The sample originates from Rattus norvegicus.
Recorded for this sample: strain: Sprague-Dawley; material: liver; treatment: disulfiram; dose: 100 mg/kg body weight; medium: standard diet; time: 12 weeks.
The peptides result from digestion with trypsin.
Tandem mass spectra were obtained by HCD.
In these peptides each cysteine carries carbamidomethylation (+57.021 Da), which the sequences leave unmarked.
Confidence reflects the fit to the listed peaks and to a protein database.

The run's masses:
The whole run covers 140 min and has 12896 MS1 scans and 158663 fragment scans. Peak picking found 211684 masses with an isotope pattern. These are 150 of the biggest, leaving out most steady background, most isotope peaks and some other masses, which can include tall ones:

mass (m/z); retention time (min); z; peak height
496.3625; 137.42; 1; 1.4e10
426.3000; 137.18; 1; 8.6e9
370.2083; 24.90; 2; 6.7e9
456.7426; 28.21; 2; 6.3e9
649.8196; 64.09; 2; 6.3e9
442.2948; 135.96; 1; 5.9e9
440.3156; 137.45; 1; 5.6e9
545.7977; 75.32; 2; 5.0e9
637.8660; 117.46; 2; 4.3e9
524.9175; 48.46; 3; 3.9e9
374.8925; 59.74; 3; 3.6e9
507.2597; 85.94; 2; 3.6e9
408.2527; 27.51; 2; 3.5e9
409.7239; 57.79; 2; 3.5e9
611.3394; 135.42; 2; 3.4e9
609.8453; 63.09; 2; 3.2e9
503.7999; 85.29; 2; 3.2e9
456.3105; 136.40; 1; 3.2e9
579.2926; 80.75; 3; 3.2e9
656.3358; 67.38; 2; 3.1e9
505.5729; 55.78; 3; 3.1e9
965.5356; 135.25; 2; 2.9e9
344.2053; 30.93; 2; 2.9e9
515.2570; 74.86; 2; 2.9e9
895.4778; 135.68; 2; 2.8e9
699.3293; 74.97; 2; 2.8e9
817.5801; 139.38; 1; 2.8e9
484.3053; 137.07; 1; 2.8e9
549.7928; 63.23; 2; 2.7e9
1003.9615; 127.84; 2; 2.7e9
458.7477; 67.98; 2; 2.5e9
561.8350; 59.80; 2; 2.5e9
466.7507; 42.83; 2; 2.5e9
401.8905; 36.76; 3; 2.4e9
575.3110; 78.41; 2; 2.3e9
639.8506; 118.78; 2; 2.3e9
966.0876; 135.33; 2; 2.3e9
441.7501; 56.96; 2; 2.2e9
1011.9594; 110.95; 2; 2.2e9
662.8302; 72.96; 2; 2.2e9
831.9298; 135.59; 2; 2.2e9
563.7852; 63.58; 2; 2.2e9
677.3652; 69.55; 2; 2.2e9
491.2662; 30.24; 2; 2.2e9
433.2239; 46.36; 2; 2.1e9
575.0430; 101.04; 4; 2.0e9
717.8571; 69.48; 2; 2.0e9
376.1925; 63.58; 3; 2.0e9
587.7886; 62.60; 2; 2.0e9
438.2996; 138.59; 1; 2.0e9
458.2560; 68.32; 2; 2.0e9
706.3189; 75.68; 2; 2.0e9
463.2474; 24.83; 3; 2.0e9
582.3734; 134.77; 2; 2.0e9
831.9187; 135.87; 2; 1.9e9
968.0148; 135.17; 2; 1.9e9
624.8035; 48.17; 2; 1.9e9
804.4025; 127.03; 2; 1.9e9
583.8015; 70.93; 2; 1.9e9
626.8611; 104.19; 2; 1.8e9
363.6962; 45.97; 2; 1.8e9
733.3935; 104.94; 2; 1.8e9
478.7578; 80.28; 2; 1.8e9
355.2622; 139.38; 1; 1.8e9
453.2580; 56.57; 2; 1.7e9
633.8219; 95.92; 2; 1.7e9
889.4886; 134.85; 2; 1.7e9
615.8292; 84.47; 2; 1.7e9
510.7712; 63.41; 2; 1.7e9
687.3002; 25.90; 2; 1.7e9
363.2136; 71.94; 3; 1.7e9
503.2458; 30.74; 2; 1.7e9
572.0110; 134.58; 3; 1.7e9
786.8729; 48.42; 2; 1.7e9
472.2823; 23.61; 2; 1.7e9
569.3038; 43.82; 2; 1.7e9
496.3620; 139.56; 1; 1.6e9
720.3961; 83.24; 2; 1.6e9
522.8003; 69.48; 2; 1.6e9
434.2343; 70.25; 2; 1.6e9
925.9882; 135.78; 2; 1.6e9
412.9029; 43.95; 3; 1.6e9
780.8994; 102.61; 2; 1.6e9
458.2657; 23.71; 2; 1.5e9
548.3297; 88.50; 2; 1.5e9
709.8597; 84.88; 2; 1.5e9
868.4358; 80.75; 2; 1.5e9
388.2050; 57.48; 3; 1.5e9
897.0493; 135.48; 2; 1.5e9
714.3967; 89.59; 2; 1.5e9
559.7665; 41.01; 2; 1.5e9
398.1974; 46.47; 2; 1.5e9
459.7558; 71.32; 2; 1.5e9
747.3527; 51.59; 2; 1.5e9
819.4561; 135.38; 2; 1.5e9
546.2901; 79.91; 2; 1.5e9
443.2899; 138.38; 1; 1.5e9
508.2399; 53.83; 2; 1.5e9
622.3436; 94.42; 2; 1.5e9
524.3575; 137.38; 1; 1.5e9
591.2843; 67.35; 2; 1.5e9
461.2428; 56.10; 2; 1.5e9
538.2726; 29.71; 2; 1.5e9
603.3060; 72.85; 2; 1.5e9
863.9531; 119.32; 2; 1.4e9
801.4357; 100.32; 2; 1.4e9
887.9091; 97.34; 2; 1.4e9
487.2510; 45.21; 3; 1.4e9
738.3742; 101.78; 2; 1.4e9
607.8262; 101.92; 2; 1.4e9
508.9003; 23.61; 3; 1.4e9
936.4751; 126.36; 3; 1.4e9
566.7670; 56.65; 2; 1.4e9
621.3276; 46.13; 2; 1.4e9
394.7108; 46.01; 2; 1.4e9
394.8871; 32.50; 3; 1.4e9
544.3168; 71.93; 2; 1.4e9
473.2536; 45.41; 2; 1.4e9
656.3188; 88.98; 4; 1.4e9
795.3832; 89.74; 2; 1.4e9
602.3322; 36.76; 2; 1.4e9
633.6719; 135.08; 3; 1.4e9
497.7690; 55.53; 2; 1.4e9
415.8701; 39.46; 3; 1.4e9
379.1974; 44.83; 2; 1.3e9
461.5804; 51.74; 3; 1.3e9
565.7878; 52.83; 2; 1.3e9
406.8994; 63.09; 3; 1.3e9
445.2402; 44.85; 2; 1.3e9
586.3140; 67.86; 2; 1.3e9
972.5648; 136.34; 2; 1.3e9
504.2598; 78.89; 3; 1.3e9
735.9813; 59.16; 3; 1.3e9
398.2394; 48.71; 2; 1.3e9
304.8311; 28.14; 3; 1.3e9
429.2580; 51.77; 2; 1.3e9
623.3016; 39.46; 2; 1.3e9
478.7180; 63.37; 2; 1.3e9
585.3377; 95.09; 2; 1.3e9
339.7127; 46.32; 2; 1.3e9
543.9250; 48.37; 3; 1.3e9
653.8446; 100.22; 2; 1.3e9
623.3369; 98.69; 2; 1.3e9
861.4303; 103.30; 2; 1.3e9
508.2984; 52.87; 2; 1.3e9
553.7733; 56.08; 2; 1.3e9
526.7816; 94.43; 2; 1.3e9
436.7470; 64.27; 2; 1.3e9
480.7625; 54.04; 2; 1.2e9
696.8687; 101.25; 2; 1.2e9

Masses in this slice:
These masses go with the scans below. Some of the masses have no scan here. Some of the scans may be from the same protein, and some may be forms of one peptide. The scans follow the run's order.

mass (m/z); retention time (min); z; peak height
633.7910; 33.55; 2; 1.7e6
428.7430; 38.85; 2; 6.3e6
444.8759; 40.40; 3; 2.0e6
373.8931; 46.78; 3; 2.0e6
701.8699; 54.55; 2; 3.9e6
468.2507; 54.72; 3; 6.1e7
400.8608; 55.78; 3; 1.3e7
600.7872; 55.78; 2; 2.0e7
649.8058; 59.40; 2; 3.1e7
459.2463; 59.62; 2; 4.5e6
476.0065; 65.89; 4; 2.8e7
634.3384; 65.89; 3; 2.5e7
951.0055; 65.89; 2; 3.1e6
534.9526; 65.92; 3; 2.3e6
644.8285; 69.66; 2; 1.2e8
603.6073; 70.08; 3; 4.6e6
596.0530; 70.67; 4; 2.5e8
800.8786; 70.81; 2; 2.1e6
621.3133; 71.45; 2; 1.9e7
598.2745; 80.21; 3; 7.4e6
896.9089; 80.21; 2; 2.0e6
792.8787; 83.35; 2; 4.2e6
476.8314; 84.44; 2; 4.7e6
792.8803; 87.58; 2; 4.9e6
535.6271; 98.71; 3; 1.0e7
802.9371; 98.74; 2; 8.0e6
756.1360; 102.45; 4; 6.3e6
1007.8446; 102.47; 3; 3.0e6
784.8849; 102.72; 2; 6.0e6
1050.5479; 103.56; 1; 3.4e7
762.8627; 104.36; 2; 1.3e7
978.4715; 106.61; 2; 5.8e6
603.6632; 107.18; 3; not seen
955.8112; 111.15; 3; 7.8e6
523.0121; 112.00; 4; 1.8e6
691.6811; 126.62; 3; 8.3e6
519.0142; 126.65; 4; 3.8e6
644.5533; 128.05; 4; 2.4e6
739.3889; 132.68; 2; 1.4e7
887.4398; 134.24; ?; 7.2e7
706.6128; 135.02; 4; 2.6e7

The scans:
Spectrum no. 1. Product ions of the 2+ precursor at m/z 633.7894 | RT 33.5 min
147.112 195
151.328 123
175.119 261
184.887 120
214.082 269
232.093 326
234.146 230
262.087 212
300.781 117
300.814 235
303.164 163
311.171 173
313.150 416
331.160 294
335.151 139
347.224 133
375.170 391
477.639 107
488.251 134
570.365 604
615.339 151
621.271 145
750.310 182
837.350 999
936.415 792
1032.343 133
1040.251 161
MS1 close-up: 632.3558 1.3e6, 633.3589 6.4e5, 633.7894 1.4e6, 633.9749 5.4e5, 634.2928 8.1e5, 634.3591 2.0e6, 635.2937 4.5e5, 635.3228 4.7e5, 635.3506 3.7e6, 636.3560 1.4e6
Fragment ions: 175.119 is y1 +R; 335.151 is y2 +C; 621.271 is y5 +NTA; 750.310 is y6 +E; 837.350 is y7 +S; 936.415 is y8 +V; 232.093 is b3 +SGS; 331.160 is b4 +V; 214.082 is b3-H2O; 313.150 is b4-H2O; 303.164 is a4
Ranking:
1) SGSVVSENTACR (very high)

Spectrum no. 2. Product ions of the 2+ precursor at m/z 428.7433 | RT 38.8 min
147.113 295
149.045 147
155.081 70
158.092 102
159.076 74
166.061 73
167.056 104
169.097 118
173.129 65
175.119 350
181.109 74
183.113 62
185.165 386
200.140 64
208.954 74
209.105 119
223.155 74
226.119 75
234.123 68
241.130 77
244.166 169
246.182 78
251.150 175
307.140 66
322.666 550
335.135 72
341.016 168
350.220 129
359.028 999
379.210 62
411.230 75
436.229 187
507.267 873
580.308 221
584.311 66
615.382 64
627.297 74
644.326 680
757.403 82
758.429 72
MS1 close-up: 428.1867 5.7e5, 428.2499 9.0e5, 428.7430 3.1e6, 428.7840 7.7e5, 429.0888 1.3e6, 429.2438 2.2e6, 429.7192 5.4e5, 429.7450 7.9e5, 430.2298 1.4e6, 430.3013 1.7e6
Fragment ions: 175.119 is y1 +R; 436.229 is y3 +NF; 507.267 is y4 +A; 644.326 is y5 +H; 322.666 is y5++; 757.403 is y6 +L; 379.210 is y6++; 350.220 is b3 +VLH; 158.092 is y1-NH3; 627.297 is y5-NH3; 185.165 is a2; 181.109 is int. HA-CO; 209.105 is int. HA; 223.155 is int. LH-CO; 251.150 is int. LH
Ranking:
1) VLHANFR (very high)

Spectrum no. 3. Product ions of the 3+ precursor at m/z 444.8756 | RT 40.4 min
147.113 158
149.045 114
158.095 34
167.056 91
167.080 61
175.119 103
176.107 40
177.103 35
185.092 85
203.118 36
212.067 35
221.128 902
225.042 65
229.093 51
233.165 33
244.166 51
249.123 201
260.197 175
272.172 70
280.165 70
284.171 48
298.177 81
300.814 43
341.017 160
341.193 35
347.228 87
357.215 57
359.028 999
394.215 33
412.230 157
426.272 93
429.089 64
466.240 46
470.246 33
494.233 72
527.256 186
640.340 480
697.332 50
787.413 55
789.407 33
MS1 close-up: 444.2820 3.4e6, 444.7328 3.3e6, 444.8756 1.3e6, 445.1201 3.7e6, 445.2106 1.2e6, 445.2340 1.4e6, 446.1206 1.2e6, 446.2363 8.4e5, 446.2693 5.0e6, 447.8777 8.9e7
Fragment ions: 175.119 is y1 +R; 272.172 is y2 +P; 697.332 is y6; 229.093 is b2 +NN; 158.095 is y1-NH3; 212.067 is b2-NH3
Ranking:
1) NNIFM(ox)SNSHPR (high)
Probably mixed in: TFLDAGHK, 2+, precursor 444.73. Ions: 147.113 is y1; 249.123 is b2; 284.171 is y2; 341.193 is y3; 412.230 is y4; 527.256 is y5; 640.340 is y6; 787.413 is y7

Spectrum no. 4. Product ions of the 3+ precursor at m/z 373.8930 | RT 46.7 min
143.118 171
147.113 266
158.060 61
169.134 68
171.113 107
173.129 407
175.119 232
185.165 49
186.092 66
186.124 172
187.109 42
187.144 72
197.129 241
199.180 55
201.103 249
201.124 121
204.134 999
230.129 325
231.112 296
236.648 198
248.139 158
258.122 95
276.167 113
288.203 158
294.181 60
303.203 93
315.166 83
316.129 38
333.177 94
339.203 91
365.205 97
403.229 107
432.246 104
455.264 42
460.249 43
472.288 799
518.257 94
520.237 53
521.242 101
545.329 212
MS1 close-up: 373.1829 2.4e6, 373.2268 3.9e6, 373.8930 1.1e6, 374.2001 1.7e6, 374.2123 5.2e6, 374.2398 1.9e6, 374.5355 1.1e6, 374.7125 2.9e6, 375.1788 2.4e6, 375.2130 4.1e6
Fragment ions: 175.119 is y1 +R; 288.203 is y2 +I; 403.229 is y3 +D; 460.249 is y4 +G
Ranking:
1) AKHPLIGDIR (moderate)

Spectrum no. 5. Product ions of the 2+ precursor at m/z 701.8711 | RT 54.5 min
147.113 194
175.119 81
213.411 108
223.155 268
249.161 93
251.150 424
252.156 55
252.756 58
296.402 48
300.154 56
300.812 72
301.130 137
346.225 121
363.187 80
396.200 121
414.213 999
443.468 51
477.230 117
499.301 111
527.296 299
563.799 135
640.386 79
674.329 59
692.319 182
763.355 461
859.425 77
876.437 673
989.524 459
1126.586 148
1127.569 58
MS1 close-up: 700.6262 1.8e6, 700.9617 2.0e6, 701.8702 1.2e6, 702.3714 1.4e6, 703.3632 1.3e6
Fragment ions: 147.113 is y1 +K; 363.187 is y3 +SE; 477.230 is y4 +N; 692.319 is y6 +SQ; 763.355 is y7 +A; 876.437 is y8 +I; 989.524 is y9 +L; 1126.586 is y10 +H; 563.799 is y10++; 414.213 is b3 +LYH; 527.296 is b4 +L; 640.386 is b5 +I; 396.200 is b3-H2O; 249.161 is a2; 499.301 is a4; 223.155 is int. HL-CO; 251.150 is int. HL; 301.130 is int. YH
Ranking:
1) LYHLIASQNSEK (very high)

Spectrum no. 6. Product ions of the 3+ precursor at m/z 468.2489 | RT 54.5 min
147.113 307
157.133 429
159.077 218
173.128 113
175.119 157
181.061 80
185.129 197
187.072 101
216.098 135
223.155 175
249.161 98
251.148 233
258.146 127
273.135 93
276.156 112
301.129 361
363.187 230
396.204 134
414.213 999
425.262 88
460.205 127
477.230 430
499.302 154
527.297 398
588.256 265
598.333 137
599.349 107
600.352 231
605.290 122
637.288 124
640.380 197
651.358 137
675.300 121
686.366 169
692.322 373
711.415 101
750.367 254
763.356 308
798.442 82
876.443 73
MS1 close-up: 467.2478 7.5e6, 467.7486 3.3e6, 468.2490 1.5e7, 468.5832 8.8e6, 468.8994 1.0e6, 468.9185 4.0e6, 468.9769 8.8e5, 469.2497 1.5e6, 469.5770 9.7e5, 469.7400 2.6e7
Same neutral mass as scan 5, at another charge and at about the same time. Shared peaks include scan 5's b4, b5, y1, y3, y4, y6, y7 and y8.
Fragment ions: 147.113 is y1 +K; 276.156 is y2 +E; 363.187 is y3 +S; 477.230 is y4 +N; 605.290 is y5 +Q; 692.322 is y6 +S; 763.356 is y7 +A; 876.443 is y8 +I; 414.213 is b3 +LYH; 527.297 is b4 +L; 640.380 is b5 +I; 711.415 is b6 +A; 798.442 is b7 +S; 258.146 is y2-H2O; 460.205 is y4-NH3; 588.256 is y5-NH3; 675.300 is y6-NH3; 396.204 is b3-H2O; 249.161 is a2; 499.302 is a4; 157.133 is int. IA-CO; 159.077 is int. AS; 185.129 is int. IA; 216.098 is int. SQ; 223.155 is int. HL-CO; 251.148 is int. HL; 273.135 is int. YH-CO; 301.129 is int. YH
Ranking:
1) LYHLIASQNSEK (very high)

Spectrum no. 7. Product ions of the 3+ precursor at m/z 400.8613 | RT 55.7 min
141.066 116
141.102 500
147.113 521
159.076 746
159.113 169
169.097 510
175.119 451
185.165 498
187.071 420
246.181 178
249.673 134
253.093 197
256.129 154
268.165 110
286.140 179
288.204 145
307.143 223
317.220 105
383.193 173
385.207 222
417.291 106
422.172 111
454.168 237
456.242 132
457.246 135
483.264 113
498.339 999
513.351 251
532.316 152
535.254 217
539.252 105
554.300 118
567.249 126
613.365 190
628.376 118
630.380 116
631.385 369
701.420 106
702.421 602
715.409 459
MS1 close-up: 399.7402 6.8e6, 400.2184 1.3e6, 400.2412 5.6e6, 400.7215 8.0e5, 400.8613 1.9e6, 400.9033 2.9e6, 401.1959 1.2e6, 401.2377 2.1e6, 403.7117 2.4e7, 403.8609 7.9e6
Fragment ions: 147.113 is y1 +K; 307.143 is y2 +C; 535.254 is y4 +DI; 253.093 is b2 +DH; 454.168 is b5 +SGG; 567.249 is b6 +I
Ranking:
1) DHSGGIVDICK (high)

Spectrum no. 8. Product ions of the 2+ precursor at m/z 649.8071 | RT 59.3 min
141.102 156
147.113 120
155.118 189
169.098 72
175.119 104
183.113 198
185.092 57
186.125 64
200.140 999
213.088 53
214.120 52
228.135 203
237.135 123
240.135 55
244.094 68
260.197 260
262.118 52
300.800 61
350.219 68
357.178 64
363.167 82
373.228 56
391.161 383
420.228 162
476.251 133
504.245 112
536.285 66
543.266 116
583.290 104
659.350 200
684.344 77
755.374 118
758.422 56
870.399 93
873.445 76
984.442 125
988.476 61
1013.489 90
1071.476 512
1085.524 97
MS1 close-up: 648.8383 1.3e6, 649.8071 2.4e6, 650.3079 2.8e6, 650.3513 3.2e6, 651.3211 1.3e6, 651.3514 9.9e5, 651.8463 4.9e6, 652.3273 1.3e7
Fragment ions: 147.113 is y1 +K; 260.197 is y2 +I; 420.228 is y3 +C; 583.290 is y4 +Y; 684.344 is y5 +T; 755.374 is y6 +A; 870.399 is y7 +D; 984.442 is y8 +N; 1071.476 is y9 +S; 228.135 is b2 +NI; 200.140 is a2
Ranking:
1) NISNDATYCIK (very high)

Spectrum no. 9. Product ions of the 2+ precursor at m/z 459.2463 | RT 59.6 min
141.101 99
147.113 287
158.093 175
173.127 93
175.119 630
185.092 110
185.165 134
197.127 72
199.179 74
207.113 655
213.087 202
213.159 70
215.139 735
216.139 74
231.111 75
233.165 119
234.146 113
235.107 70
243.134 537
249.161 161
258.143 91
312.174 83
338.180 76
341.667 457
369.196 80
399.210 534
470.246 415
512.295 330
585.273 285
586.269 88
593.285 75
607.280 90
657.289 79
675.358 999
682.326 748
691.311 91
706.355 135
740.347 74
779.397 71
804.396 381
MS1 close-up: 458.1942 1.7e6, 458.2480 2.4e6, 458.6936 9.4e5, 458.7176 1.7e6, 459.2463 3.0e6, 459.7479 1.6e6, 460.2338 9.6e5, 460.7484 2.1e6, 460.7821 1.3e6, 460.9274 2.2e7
Fragment ions: 175.119 is y1 +R; 399.210 is y3 +SH; 512.295 is y4 +I; 675.358 is y5 +Y; 338.180 is y5++; 804.396 is y6 +E; 243.134 is b2 +LE; 158.093 is y1-NH3; 215.139 is a2
Ranking:
1) LEYISHR (very high)

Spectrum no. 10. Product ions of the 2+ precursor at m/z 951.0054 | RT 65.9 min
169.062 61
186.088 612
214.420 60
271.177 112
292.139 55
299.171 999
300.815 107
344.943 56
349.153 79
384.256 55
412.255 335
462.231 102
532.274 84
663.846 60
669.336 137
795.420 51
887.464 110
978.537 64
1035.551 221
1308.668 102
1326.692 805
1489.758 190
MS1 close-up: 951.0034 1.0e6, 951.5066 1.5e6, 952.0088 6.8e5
Fragment ions: 532.274 is y5; 669.336 is y6 +H; 978.537 is y9 +PVI; 1035.551 is y10 +G; 1326.692 is y13 +PGH; 663.846 is y13++; 1489.758 is y14 +Y; 186.088 is b2 +AN; 299.171 is b3 +I; 412.255 is b4 +I; 1308.668 is y13-H2O; 169.062 is b2-NH3; 271.177 is a3; 292.139 is int. PGH
Ranking:
1) ANIIYPGHGPVIHNAEAK (high)

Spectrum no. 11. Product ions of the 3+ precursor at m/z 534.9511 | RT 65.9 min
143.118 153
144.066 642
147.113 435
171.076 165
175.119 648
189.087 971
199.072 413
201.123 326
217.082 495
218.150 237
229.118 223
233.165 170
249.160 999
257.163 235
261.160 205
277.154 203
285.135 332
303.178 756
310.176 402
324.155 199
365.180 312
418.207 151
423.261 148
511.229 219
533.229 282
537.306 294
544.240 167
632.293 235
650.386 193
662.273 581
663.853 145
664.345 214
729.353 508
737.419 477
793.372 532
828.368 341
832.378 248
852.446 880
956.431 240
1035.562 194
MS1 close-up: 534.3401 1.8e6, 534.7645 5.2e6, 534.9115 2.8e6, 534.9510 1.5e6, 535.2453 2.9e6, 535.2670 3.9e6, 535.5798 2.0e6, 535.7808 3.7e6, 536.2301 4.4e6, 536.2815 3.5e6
Fragment ions: 147.113 is y1 +K; 218.150 is y2 +A; 1035.562 is y10; 663.853 is y13++ +PGH; 277.154 is b2 +IY; 201.123 is y2-NH3; 249.160 is a2
Ranking:
1) IYPGHGPVIHNAEAK (low)

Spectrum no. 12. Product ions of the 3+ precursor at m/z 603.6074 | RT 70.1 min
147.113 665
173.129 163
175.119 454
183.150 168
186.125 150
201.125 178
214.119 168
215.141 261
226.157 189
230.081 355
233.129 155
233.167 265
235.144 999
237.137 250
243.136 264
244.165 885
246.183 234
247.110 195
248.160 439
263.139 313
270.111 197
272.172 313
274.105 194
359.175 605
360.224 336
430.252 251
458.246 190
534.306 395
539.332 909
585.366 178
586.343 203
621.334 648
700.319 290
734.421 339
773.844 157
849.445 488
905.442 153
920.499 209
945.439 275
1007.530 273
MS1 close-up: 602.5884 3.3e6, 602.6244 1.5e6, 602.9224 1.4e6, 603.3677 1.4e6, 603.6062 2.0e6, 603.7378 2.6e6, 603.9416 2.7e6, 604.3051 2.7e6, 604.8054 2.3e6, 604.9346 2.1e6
Fragment ions: 147.113 is y1 +K; 244.165 is y2 +P; 621.334 is y5 +EFT; 700.319 is y12++; 773.844 is y13++ +M(ox); 263.139 is b2 +VY; 226.157 is y2-H2O; 235.144 is a2
Ranking:
1) VYM(ox)GGEDYEKEFTPK (high)

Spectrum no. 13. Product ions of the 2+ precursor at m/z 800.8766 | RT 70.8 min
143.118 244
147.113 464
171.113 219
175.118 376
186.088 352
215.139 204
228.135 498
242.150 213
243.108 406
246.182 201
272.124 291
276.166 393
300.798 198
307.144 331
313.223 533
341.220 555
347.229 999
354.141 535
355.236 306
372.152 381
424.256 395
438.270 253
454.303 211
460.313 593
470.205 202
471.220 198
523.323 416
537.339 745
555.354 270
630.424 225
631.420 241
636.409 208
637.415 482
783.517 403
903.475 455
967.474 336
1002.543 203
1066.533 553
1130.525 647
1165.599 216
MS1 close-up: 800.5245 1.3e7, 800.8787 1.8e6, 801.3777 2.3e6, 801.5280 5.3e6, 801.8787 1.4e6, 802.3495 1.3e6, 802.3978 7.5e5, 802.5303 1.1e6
Fragment ions: 175.118 is y1 +R; 967.474 is y9; 1130.525 is y10 +Y; 372.152 is b4; 471.220 is b5 +V; 903.475 is y9-CH4SO; 1066.533 is y10-CH4SO; 1165.599 is y11-CH4SO; 354.141 is b4-H2O
Ranking:
1) EGGQVYGTM(ox)GGM(ox)LIR (high)

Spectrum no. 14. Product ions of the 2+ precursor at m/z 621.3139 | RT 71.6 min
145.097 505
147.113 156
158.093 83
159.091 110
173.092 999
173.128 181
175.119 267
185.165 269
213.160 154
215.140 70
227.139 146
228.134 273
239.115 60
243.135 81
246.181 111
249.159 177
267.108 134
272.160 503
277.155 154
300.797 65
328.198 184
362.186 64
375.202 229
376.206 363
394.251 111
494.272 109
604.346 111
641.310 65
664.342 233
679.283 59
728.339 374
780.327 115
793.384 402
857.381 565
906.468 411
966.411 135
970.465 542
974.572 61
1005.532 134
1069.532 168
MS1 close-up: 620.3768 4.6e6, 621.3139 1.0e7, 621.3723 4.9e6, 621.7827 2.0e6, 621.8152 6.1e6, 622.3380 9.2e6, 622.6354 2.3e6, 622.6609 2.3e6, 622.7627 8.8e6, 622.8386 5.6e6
Fragment ions: 175.119 is y1 +R; 494.272 is y4 +TAF; 641.310 is y5 +M(ox); 728.339 is y6 +S; 857.381 is y7 +E; 970.465 is y8 +L; 1069.532 is y9 +V; 173.092 is b2 +TA; 272.160 is b3 +V; 158.093 is y1-NH3; 664.342 is y6-CH4SO; 793.384 is y7-CH4SO; 906.468 is y8-CH4SO; 1005.532 is y9-CH4SO; 145.097 is a2; 185.165 is int. VL-CO; 213.160 is int. VL; 215.140 is int. LE-CO; 243.135 is int. LE
Ranking:
1) TAVLESM(ox)TAFR (very high)

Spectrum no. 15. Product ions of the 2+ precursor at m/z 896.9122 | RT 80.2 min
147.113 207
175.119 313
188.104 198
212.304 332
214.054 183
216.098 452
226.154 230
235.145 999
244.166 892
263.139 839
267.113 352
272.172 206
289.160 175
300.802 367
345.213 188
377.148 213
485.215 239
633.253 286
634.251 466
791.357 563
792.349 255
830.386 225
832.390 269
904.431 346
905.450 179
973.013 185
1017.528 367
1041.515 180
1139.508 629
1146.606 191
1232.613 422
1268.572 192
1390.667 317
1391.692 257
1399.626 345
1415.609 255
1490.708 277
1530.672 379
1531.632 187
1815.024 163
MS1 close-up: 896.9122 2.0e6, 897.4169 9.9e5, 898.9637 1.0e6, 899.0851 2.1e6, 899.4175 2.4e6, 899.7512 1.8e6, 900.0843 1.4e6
Against scan 12, this peptide measures about 15.99 Da lighter. Recurring here: that scan's b2, y1 and y2.
Fragment ions: 147.113 is y1 +K; 244.166 is y2 +P; 345.213 is y3 +T; 1041.515 is y8; 1399.626 is y12; 1530.672 is y13 +M; 263.139 is b2 +VY; 226.154 is y2-H2O; 1268.572 is y10-NH3; 1531.632 is b13-H2O; 235.145 is a2
Ranking:
1) VYMGGEDYEKEFTPK (high)

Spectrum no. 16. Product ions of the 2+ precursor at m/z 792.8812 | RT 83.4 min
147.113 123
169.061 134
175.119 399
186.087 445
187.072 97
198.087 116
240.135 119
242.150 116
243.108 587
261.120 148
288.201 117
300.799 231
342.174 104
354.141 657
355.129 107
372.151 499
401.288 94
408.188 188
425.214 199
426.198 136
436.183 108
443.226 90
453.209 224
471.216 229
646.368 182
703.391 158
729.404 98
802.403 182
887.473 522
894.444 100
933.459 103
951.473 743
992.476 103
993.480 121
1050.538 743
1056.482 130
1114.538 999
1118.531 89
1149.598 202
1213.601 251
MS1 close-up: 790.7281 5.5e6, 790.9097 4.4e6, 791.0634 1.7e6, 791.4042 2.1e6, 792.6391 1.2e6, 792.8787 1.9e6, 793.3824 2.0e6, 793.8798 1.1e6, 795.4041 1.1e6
Relative to scan 13, this peptide measures about 15.99 Da lighter. Recurring here: that scan's b4, b5 and y1. Moved by the same mass: that scan's y9 to 951.473, y10 to 1114.538.
Fragment ions: 175.119 is y1 +R; 288.201 is y2 +I; 401.288 is y3 +L; 646.368 is y6 +GGM; 894.444 is y8 +TM(ox); 951.473 is y9 +G; 1114.538 is y10 +Y; 1213.601 is y11 +V; 187.072 is b2 +EG; 372.151 is b4 +GQ; 471.216 is b5 +V; 729.404 is y7-CH4SO; 887.473 is y9-CH4SO; 933.459 is y9-H2O; 1050.538 is y10-CH4SO; 169.061 is b2-H2O; 354.141 is b4-H2O; 355.129 is b4-NH3; 453.209 is b5-H2O; 443.226 is a5; 186.087 is int. GQ; 243.108 is int. GGQ; 342.174 is int. GGQV
Ranking:
1) EGGQVYGTM(ox)GGMLIR (very high)

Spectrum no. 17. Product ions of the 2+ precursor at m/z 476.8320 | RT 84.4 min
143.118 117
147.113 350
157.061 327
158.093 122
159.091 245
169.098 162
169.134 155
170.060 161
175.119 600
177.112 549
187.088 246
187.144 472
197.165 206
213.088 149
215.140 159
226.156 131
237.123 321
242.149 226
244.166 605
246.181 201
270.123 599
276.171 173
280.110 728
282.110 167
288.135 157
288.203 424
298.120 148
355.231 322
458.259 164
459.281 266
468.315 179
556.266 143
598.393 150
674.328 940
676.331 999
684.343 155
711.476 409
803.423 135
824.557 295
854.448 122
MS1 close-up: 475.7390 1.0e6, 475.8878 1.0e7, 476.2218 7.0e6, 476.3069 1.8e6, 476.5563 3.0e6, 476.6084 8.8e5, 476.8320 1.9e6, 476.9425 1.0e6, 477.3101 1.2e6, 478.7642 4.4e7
Fragment ions: 147.113 is y1 +K; 244.166 is y2 +P; 598.393 is y5 +LQL; 711.476 is y6 +I; 824.557 is y7 +L; 226.156 is y2-H2O; 468.315 is parent-NH3++
Ranking:
1) KLILQLPK (very high)

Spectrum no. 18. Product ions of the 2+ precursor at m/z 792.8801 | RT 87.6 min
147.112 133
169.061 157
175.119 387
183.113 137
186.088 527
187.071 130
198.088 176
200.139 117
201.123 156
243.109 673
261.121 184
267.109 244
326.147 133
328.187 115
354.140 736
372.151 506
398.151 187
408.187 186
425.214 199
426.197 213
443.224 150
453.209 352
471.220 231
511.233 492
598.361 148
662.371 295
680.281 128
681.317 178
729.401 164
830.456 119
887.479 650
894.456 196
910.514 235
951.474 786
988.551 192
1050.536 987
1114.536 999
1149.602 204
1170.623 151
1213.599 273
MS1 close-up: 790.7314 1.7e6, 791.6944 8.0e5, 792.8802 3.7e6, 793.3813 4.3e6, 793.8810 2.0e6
The same precursor as scan 16, but 4 min later. A modification may sit on another residue here, which would move the fragments between the two sites. Shared peaks include that scan's b2, b4, b5, y1, y8, y9, y10 and y11.
Fragment ions: 175.119 is y1 +R; 662.371 is y6; 894.456 is y8 +TM; 951.474 is y9 +G; 1114.536 is y10 +Y; 1213.599 is y11 +V; 187.071 is b2 +EG; 372.151 is b4 +GQ; 471.220 is b5 +V; 830.456 is y8-CH4SO; 887.479 is y9-CH4SO; 1050.536 is y10-CH4SO; 1149.602 is y11-CH4SO; 169.061 is b2-H2O; 354.140 is b4-H2O; 453.209 is b5-H2O; 443.224 is a5; 186.088 is int. GQ; 243.109 is int. GGQ
Ranking:
1) EGGQVYGTMGGM(ox)LIR (high)
2) EGGQVYGTM(ox)GGMLIR (very low)
The site of the modification is ambiguous.

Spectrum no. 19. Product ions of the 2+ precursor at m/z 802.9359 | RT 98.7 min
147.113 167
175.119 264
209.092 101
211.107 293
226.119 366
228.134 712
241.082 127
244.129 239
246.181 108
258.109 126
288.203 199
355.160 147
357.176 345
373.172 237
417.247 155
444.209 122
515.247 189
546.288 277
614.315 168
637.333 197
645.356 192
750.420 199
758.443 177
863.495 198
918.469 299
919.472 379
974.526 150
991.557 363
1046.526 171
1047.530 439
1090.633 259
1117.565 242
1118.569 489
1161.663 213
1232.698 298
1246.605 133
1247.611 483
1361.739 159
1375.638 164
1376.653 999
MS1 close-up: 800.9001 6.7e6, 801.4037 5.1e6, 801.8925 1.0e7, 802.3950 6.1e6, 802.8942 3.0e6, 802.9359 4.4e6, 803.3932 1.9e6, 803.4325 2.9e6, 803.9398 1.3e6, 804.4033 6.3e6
Fragment ions: 147.113 is y1 +K; 246.181 is y2 +V; 637.333 is y5 +NNY; 750.420 is y6 +I; 863.495 is y7 +L; 991.557 is y8 +Q; 1090.633 is y9 +V; 1161.663 is y10 +A; 1232.698 is y11 +A; 1361.739 is y12 +E; 244.129 is b2 +DK; 373.172 is b3 +E; 444.209 is b4 +A; 515.247 is b5 +A; 614.315 is b6 +V; 974.526 is y8-NH3; 226.119 is b2-H2O; 355.160 is b3-H2O
Ranking:
1) DKEAAVQLINNYVK (very high)
Probably mixed in: VQEEAQCLVEELR, 2+, precursor 801.89. Ions: 175.119 is y1; 228.134 is b2; 288.203 is y2; 357.176 is b3; 417.247 is y3; 546.288 is y4; 645.356 is y5; 758.443 is y6; 918.469 is y7; 1046.526 is y8; 1117.565 is y9; 1246.605 is y10

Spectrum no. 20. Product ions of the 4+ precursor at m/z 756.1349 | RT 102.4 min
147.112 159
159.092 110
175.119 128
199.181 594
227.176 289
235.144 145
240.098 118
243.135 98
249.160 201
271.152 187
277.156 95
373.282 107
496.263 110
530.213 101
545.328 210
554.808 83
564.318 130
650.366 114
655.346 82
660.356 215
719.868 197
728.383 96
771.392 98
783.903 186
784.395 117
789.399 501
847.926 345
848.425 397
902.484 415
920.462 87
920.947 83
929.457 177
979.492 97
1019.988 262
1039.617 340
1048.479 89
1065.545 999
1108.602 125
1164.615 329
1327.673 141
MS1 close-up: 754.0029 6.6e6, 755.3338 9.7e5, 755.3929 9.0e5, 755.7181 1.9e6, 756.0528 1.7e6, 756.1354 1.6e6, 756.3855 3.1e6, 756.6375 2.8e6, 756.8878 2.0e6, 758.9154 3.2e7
Fragment ions: 147.112 is y1 +K; 373.282 is y3 +LI; 545.328 is y5 +GD; 660.356 is y6 +D; 789.399 is y7 +E; 902.484 is y8 +I; 1065.545 is y9 +Y; 1164.615 is y10 +V; 1327.673 is y11 +Y; 271.152 is b2 +RN; 496.263 is b4 +PQ; 1108.602 is b9; 554.808 is b9++; 655.346 is b12++ +GSG; 719.868 is b13++ +E; 783.903 is b14++ +Q; 847.926 is b15++ +Q; 929.457 is b16++ +Y; 771.392 is y7-H2O; 920.947 is b16-NH3++; 199.181 is int. II-CO; 227.176 is int. II; 243.135 is int. EI; 249.160 is int. YI-CO; 277.156 is int. YI; 848.425 is b15++ 13C
Ranking:
1) RNPQKEEIIGSGEQQYVYIEDGDLIK (very high)

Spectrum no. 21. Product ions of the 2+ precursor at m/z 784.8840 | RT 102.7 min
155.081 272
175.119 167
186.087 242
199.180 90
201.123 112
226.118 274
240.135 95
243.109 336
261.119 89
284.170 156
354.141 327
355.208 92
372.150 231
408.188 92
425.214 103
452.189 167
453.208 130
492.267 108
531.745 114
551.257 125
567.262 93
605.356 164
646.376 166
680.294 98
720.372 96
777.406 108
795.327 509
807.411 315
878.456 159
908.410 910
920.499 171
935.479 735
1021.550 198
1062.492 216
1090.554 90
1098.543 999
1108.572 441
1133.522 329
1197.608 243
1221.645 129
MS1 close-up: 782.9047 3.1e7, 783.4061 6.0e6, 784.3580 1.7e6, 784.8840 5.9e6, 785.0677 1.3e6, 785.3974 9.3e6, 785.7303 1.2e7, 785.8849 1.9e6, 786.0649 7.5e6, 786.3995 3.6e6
Relative to scan 18, the neutral mass is about 15.99 Da lighter. Recurring here: that scan's b4 and y1. Moved by the same mass: that scan's y6 to 646.376, y8 to 878.456, y9 to 935.479, y10 to 1098.543, y11 to 1197.608.
Fragment ions: 175.119 is y1 +R; 646.376 is y6; 777.406 is y7 +M; 878.456 is y8 +T; 935.479 is y9 +G; 1098.543 is y10 +Y; 1197.608 is y11 +V; 372.150 is b4; 354.141 is b4-H2O; 453.208 is b5-H2O; 243.109 is int. GGQ
Ranking:
1) EGGQVYGTMGGMLIR (very high)

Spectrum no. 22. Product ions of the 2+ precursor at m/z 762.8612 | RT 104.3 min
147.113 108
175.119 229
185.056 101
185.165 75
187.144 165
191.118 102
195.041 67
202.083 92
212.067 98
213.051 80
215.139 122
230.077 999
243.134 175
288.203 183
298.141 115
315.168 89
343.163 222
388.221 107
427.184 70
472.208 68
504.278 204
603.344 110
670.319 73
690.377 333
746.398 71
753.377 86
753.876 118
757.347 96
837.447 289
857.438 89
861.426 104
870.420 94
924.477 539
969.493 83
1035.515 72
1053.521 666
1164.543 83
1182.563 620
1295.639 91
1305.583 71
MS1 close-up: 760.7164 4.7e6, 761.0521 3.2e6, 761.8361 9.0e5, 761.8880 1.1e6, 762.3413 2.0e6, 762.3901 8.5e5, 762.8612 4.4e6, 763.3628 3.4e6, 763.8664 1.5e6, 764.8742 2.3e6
Fragment ions: 175.119 is y1 +R; 288.203 is y2 +L; 504.278 is y4 +SE; 603.344 is y5 +V; 690.377 is y6 +S; 837.447 is y7 +F; 924.477 is y8 +S; 1053.521 is y9 +E; 1182.563 is y10 +E; 1295.639 is y11 +L; 230.077 is b2 +DN; 343.163 is b3 +L; 472.208 is b4 +E; 1035.515 is y9-H2O; 1164.543 is y10-H2O; 212.067 is b2-H2O; 213.051 is b2-NH3; 202.083 is a2; 315.168 is a3; 215.139 is int. LE-CO; 243.134 is int. LE
Ranking:
1) DNLEESFSVSELR (very high)

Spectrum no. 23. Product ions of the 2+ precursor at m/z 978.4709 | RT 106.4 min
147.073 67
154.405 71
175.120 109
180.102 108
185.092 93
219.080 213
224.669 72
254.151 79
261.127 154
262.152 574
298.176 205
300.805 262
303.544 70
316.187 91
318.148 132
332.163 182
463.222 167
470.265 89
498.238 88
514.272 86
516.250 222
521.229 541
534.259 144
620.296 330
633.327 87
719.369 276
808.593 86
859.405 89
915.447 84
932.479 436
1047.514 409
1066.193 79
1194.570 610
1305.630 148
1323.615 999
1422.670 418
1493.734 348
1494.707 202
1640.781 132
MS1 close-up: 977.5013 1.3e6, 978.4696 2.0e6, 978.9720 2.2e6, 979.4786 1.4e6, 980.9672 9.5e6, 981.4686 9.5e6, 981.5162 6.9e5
Fragment ions: 175.120 is y1 +R; 262.152 is y2 +S; 521.229 is y5 +GSD; 620.296 is y6 +V; 719.369 is y7 +V; 932.479 is y10 +GGV; 1047.514 is y11 +D; 1194.570 is y12 +F; 1323.615 is y13 +E; 1422.670 is y14 +V; 1493.734 is y15 +A; 1640.781 is y16 +M(ox); 316.187 is b3 +TTI; 463.222 is b4 +M(ox); 534.259 is b5 +A; 633.327 is b6 +V; 915.447 is y10-NH3; 1305.630 is y13-H2O; 185.092 is b2-H2O; 298.176 is b3-H2O; 516.250 is b5-H2O; 219.080 is int. M(ox)A; 261.127 is int. IM(ox); 318.148 is int. M(ox)AV; 332.163 is int. IM(ox)A
Ranking:
1) TTIM(ox)AVEFDGGVVVGSDSR (very high)

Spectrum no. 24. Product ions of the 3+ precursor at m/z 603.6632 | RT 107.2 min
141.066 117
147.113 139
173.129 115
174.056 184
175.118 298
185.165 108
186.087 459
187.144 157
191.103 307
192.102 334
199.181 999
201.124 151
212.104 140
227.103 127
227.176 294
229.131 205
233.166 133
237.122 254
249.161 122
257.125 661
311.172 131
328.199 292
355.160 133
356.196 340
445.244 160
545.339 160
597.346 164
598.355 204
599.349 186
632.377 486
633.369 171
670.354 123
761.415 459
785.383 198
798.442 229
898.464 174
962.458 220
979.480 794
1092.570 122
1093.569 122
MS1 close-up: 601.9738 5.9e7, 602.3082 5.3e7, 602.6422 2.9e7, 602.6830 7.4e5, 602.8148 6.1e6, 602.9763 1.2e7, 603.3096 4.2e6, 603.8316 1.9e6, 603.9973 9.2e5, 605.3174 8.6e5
Fragment ions: 147.113 is y1 +K; 670.354 is y6; 785.383 is y7 +D; 898.464 is y8 +L; 798.442 is b7; 201.124 is a2
Ranking:
1) DLKLDNVLLDSEGHIK (high)

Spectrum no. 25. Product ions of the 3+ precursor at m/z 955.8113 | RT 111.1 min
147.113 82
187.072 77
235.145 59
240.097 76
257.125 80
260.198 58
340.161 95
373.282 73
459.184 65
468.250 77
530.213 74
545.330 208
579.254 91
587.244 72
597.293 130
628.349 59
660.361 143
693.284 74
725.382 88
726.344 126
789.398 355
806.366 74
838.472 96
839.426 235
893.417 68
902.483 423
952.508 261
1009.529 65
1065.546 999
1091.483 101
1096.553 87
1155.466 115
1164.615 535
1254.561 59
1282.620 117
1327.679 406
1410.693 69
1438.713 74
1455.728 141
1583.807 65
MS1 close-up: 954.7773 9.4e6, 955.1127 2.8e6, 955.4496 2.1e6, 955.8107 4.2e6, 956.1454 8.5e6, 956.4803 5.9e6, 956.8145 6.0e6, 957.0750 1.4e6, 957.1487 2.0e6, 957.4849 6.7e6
Relative to scan 20, the neutral mass is about 156.10 Da lighter. Recurring here: that scan's y3, y5, y6, y7, y8, y9, y10 and y11. Shifted by that mass: scan 20's b4 to 340.161 (b3 here), b9 to 952.508 (b8 here).
Fragment ions: 147.113 is y1 +K; 260.198 is y2 +I; 373.282 is y3 +L; 545.330 is y5 +GD; 660.361 is y6 +D; 789.398 is y7 +E; 902.483 is y8 +I; 1065.546 is y9 +Y; 1164.615 is y10 +V; 1327.679 is y11 +Y; 1455.728 is y12 +Q; 1583.807 is y13 +Q; 340.161 is b3 +NPQ; 468.250 is b4 +K; 597.293 is b5 +E; 726.344 is b6 +E; 839.426 is b7 +I; 952.508 is b8 +I; 1009.529 is b9 +G; 1096.553 is b10 +S; 1282.620 is b12 +GE; 1410.693 is b13 +Q; 1438.713 is y12-NH3; 187.072 is int. GE; 257.125 is int. QQ; 725.382 is int. PQKEEI
Ranking:
1) NPQKEEIIGSGEQQYVYIEDGDLIK (very high)

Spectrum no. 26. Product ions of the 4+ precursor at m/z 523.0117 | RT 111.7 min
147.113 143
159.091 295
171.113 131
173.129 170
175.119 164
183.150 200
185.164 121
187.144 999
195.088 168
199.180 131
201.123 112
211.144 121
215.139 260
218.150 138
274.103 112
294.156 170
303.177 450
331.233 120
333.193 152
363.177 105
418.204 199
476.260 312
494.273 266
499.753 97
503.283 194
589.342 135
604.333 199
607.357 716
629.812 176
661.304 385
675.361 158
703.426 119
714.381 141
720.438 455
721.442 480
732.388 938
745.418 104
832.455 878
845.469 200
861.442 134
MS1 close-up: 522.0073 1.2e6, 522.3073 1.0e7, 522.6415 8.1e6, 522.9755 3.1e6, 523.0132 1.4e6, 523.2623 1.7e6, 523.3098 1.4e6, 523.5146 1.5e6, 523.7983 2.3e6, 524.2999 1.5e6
Fragment ions: 175.119 is y1 +R; 303.177 is y2 +Q; 418.204 is y3 +D; 661.304 is y5 +GW; 861.442 is b7; 499.753 is b8++ +H; 629.812 is b10++ +LM(ox); 159.091 is imm. W
Ranking:
1) YREDLLAHLM(ox)VAGWDQR (high)
Probably mixed in: GHVSIILLGATGDLAK, 3+, precursor 522.31. Ions: 147.113 is y1; 195.088 is b2; 218.150 is y2; 294.156 is b3; 331.233 is y3; 494.273 is b5; 503.283 is y5; 604.333 is y6; 607.357 is b6; 675.361 is y7; 720.438 is b7; 732.388 is y8; 845.469 is y9

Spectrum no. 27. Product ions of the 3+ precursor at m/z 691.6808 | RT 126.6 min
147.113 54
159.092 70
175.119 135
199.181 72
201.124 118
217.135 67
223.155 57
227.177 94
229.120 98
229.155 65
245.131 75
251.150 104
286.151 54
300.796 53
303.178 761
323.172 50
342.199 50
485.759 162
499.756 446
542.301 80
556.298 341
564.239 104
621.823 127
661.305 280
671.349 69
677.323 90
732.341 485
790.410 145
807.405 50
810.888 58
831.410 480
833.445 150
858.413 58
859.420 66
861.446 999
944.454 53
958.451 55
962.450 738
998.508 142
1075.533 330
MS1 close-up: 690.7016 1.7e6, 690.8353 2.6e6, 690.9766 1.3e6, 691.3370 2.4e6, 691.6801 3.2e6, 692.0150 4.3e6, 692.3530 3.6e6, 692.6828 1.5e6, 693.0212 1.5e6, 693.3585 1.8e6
Relative to scan 26, this peptide measures about 16.00 Da lighter. The peaks in common include that scan's b7, b8++, y1, y2 and y5. Moved by the same mass, divided by the ion's charge: scan 26's b10++ to 621.823.
Fragment ions: 175.119 is y1 +R; 303.178 is y2 +Q; 661.305 is y5 +GWD; 732.341 is y6 +A; 831.410 is y7 +V; 962.450 is y8 +M; 1075.533 is y9 +L; 564.239 is b4; 677.323 is b5 +L; 790.410 is b6 +L; 861.446 is b7 +A; 998.508 is b8 +H; 499.756 is b8++; 556.298 is b9++ +L; 621.823 is b10++ +M; 671.349 is b11++ +V; 286.151 is y2-NH3; 199.181 is int. LL-CO; 201.124 is int. DL-CO; 217.135 is int. LM-CO; 223.155 is int. HL-CO; 227.177 is int. LL; 229.120 is int. DL; 245.131 is int. LM; 251.150 is int. HL; 159.092 is imm. W
Ranking:
1) YREDLLAHLMVAGWDQR (very high)

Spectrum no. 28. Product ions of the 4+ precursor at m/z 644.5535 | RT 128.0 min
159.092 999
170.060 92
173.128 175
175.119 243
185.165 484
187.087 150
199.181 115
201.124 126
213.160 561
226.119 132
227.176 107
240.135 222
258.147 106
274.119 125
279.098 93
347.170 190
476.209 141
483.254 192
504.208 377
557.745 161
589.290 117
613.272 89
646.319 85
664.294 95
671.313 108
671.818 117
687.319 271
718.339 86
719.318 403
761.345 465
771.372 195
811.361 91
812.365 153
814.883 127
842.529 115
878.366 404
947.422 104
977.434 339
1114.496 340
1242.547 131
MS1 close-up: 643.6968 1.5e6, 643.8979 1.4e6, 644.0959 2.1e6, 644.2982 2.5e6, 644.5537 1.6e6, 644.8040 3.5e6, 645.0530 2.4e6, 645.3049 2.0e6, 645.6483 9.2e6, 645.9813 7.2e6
Fragment ions: 175.119 is y1 +R; 347.170 is y3 +GD; 476.209 is y4 +E; 589.290 is y5 +L; 718.339 is y6 +E; 878.366 is y7 +C; 977.434 is y8 +V; 1114.496 is y9 +H; 557.745 is y9++; 1242.547 is y10 +Q; 671.313 is y11++ +V; 771.372 is y13++ +SI; 814.883 is y14++ +S; 258.147 is b2 +KE; 483.254 is b5 +PGA; 646.319 is b6 +Y; 761.345 is b7 +D; 947.422 is b8 +W; 613.272 is y10-NH3++; 240.135 is b2-H2O; 173.128 is int. SI-CO; 185.165 is int. IV-CO; 201.124 is int. SI; 213.160 is int. IV; 226.119 is int. PGA; 274.119 is int. WS; 279.098 is int. YD; 504.208 is int. PGAYD; 159.092 is imm. W; 671.818 is y11++ 13C
Ranking:
1) KEPGAYDWSSIVQHVCELEGDR (very high)

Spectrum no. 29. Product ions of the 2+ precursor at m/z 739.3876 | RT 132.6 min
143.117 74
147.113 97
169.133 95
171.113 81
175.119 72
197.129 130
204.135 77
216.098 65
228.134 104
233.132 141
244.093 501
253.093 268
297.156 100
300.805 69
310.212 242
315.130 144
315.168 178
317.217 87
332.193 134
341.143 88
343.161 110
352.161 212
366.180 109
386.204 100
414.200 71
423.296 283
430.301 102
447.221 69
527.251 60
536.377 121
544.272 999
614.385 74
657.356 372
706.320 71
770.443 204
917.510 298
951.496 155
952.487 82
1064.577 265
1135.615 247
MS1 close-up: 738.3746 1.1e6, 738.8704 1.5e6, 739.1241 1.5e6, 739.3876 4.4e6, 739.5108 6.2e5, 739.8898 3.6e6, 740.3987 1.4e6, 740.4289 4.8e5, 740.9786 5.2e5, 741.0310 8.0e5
Fragment ions: 147.113 is y1 +K; 204.135 is y2 +G; 332.193 is y3 +Q; 447.221 is y4 +D; 544.272 is y5 +P; 657.356 is y6 +L; 770.443 is y7 +I; 917.510 is y8 +F; 1064.577 is y9 +F; 1135.615 is y10 +A; 244.093 is b3 +GDA; 343.161 is b4 +V; 414.200 is b5 +A; 315.168 is y3-NH3; 527.251 is y5-NH3; 216.098 is a3; 386.204 is a5; 143.117 is int. AV-CO; 171.113 is int. AV; 341.143 is int. PDQ; 366.180 is int. AFF
Ranking:
1) GDAVAFFILPDQGK (very high)

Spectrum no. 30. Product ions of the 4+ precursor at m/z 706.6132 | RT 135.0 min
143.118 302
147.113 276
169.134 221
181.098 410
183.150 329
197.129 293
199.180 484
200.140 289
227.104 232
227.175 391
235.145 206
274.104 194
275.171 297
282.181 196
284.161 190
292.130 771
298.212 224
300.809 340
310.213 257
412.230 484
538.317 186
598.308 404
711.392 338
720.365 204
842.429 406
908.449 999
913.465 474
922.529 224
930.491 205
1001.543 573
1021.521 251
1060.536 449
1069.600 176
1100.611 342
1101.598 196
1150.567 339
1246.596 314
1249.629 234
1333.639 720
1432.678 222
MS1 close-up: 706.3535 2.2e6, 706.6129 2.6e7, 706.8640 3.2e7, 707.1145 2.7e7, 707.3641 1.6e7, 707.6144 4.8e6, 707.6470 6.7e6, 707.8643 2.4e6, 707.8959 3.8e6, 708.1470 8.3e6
Fragment ions: 147.113 is y1 +K; 275.171 is y3 +GA; 412.230 is y4 +H; 598.308 is y5 +W; 711.392 is y6 +L; 842.429 is y7 +M; 913.465 is y8 +A; 1060.536 is y9 +F; 1246.596 is y11 +GE; 1333.639 is y12 +S; 1432.678 is y13 +V; 720.365 is b6; 930.491 is b8 +PL; 1001.543 is b9 +A; 1100.611 is b10 +V; 200.140 is y2-H2O; 227.104 is b2-NH3; 274.104 is int. SGE; 282.181 is int. PLA; 292.130 is int. YQ
Ranking:
1) DKHPELPLAVYQVSGEFAMLWHGAK (very high)

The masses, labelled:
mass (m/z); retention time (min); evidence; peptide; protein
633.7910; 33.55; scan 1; SGSVVSENTACR; Etnppl
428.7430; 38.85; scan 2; VLHANFR; Serpina4
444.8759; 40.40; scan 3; NNIFM(ox)SNSHPR; Mpo
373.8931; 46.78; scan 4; AKHPLIGDIR (uncertain); Etnppl, if the peptide is right
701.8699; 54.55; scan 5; LYHLIASQNSEK; Serpina4
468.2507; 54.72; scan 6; LYHLIASQNSEK; Serpina4
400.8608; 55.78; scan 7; DHSGGIVDICK; Lactb2
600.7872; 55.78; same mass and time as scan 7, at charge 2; DHSGGIVDICK; Lactb2
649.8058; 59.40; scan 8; NISNDATYCIK; Lactb2
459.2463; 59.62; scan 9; LEYISHR; Lactb2
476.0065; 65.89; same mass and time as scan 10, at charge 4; ANIIYPGHGPVIHNAEAK; Lactb2
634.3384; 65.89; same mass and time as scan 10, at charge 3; ANIIYPGHGPVIHNAEAK; Lactb2
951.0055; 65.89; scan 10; ANIIYPGHGPVIHNAEAK; Lactb2
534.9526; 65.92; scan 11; IYPGHGPVIHNAEAK (uncertain); Lactb2, if the peptide is right
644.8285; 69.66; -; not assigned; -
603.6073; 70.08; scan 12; VYM(ox)GGEDYEKEFTPK; Inmt
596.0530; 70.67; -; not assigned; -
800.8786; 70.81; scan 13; EGGQVYGTM(ox)GGM(ox)LIR; Psmb9
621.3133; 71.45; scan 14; TAVLESM(ox)TAFR; Alad
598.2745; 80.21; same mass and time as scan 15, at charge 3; VYMGGEDYEKEFTPK; Inmt
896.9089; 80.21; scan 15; VYMGGEDYEKEFTPK; Inmt
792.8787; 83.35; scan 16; EGGQVYGTM(ox)GGMLIR; Psmb9
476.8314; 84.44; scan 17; KLILQLPK; Serpina4
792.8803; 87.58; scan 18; EGGQVYGTMGGM(ox)LIR (site uncertain); Psmb9
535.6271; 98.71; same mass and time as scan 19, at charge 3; DKEAAVQLINNYVK; Serpina4
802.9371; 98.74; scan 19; DKEAAVQLINNYVK; Serpina4
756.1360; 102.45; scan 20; RNPQKEEIIGSGEQQYVYIEDGDLIK; Lactb2
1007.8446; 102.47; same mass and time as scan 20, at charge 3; RNPQKEEIIGSGEQQYVYIEDGDLIK; Lactb2
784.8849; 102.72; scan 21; EGGQVYGTMGGMLIR; Psmb9
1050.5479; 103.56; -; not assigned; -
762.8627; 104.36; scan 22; DNLEESFSVSELR; Lactb2
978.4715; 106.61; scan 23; TTIM(ox)AVEFDGGVVVGSDSR; Psmb9
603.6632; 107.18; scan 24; DLKLDNVLLDSEGHIK; Prkci
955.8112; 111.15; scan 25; NPQKEEIIGSGEQQYVYIEDGDLIK; Lactb2
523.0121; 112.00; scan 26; YREDLLAHLM(ox)VAGWDQR; a variant or close relative of Psmb9
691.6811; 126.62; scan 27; YREDLLAHLMVAGWDQR; a variant or close relative of Psmb9
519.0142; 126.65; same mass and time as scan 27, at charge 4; YREDLLAHLMVAGWDQR; a variant or close relative of Psmb9
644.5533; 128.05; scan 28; KEPGAYDWSSIVQHVCELEGDR; Inmt
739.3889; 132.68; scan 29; GDAVAFFILPDQGK; Serpina4
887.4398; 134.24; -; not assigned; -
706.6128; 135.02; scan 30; DKHPELPLAVYQVSGEFAMLWHGAK; Alad

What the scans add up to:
- Scans 2, 5, 6, 17, 19 and 29: 5 peptides of Serpin family A member 4 (Serpina4, A0ABK0LIE8). These scans cover residues 89-100, 194-214, 299-312 and 340-347 of its 453 residues.
- Scans 7, 8, 9, 10, 20, 22 and 25: 7 peptides of Endoribonuclease LACTB2 (Lactb2, Q561R9). These scans cover residues 81-102, 106-131, 192-209, 211-217 and 230-242 of its 288 residues. Scan 11 may belong here too.
- Scans 12, 15 and 28: 2 peptides of Similar to indolethylamine N-methyltransferase, isoform CRA_a (Inmt, A6K0X3). These scans cover residues 5-19 and 101-122 of its 264 residues.
- Scans 13, 16, 18, 21, 23, 26 and 27: 3 peptides of Proteasome subunit beta type-9 (Psmb9, P28077) or of its close relatives.
- Scans 14 and 30: 2 peptides of Delta-aminolevulinic acid dehydratase (Alad, P06214). These scans cover residues 266-290 and 298-308 of its 330 residues.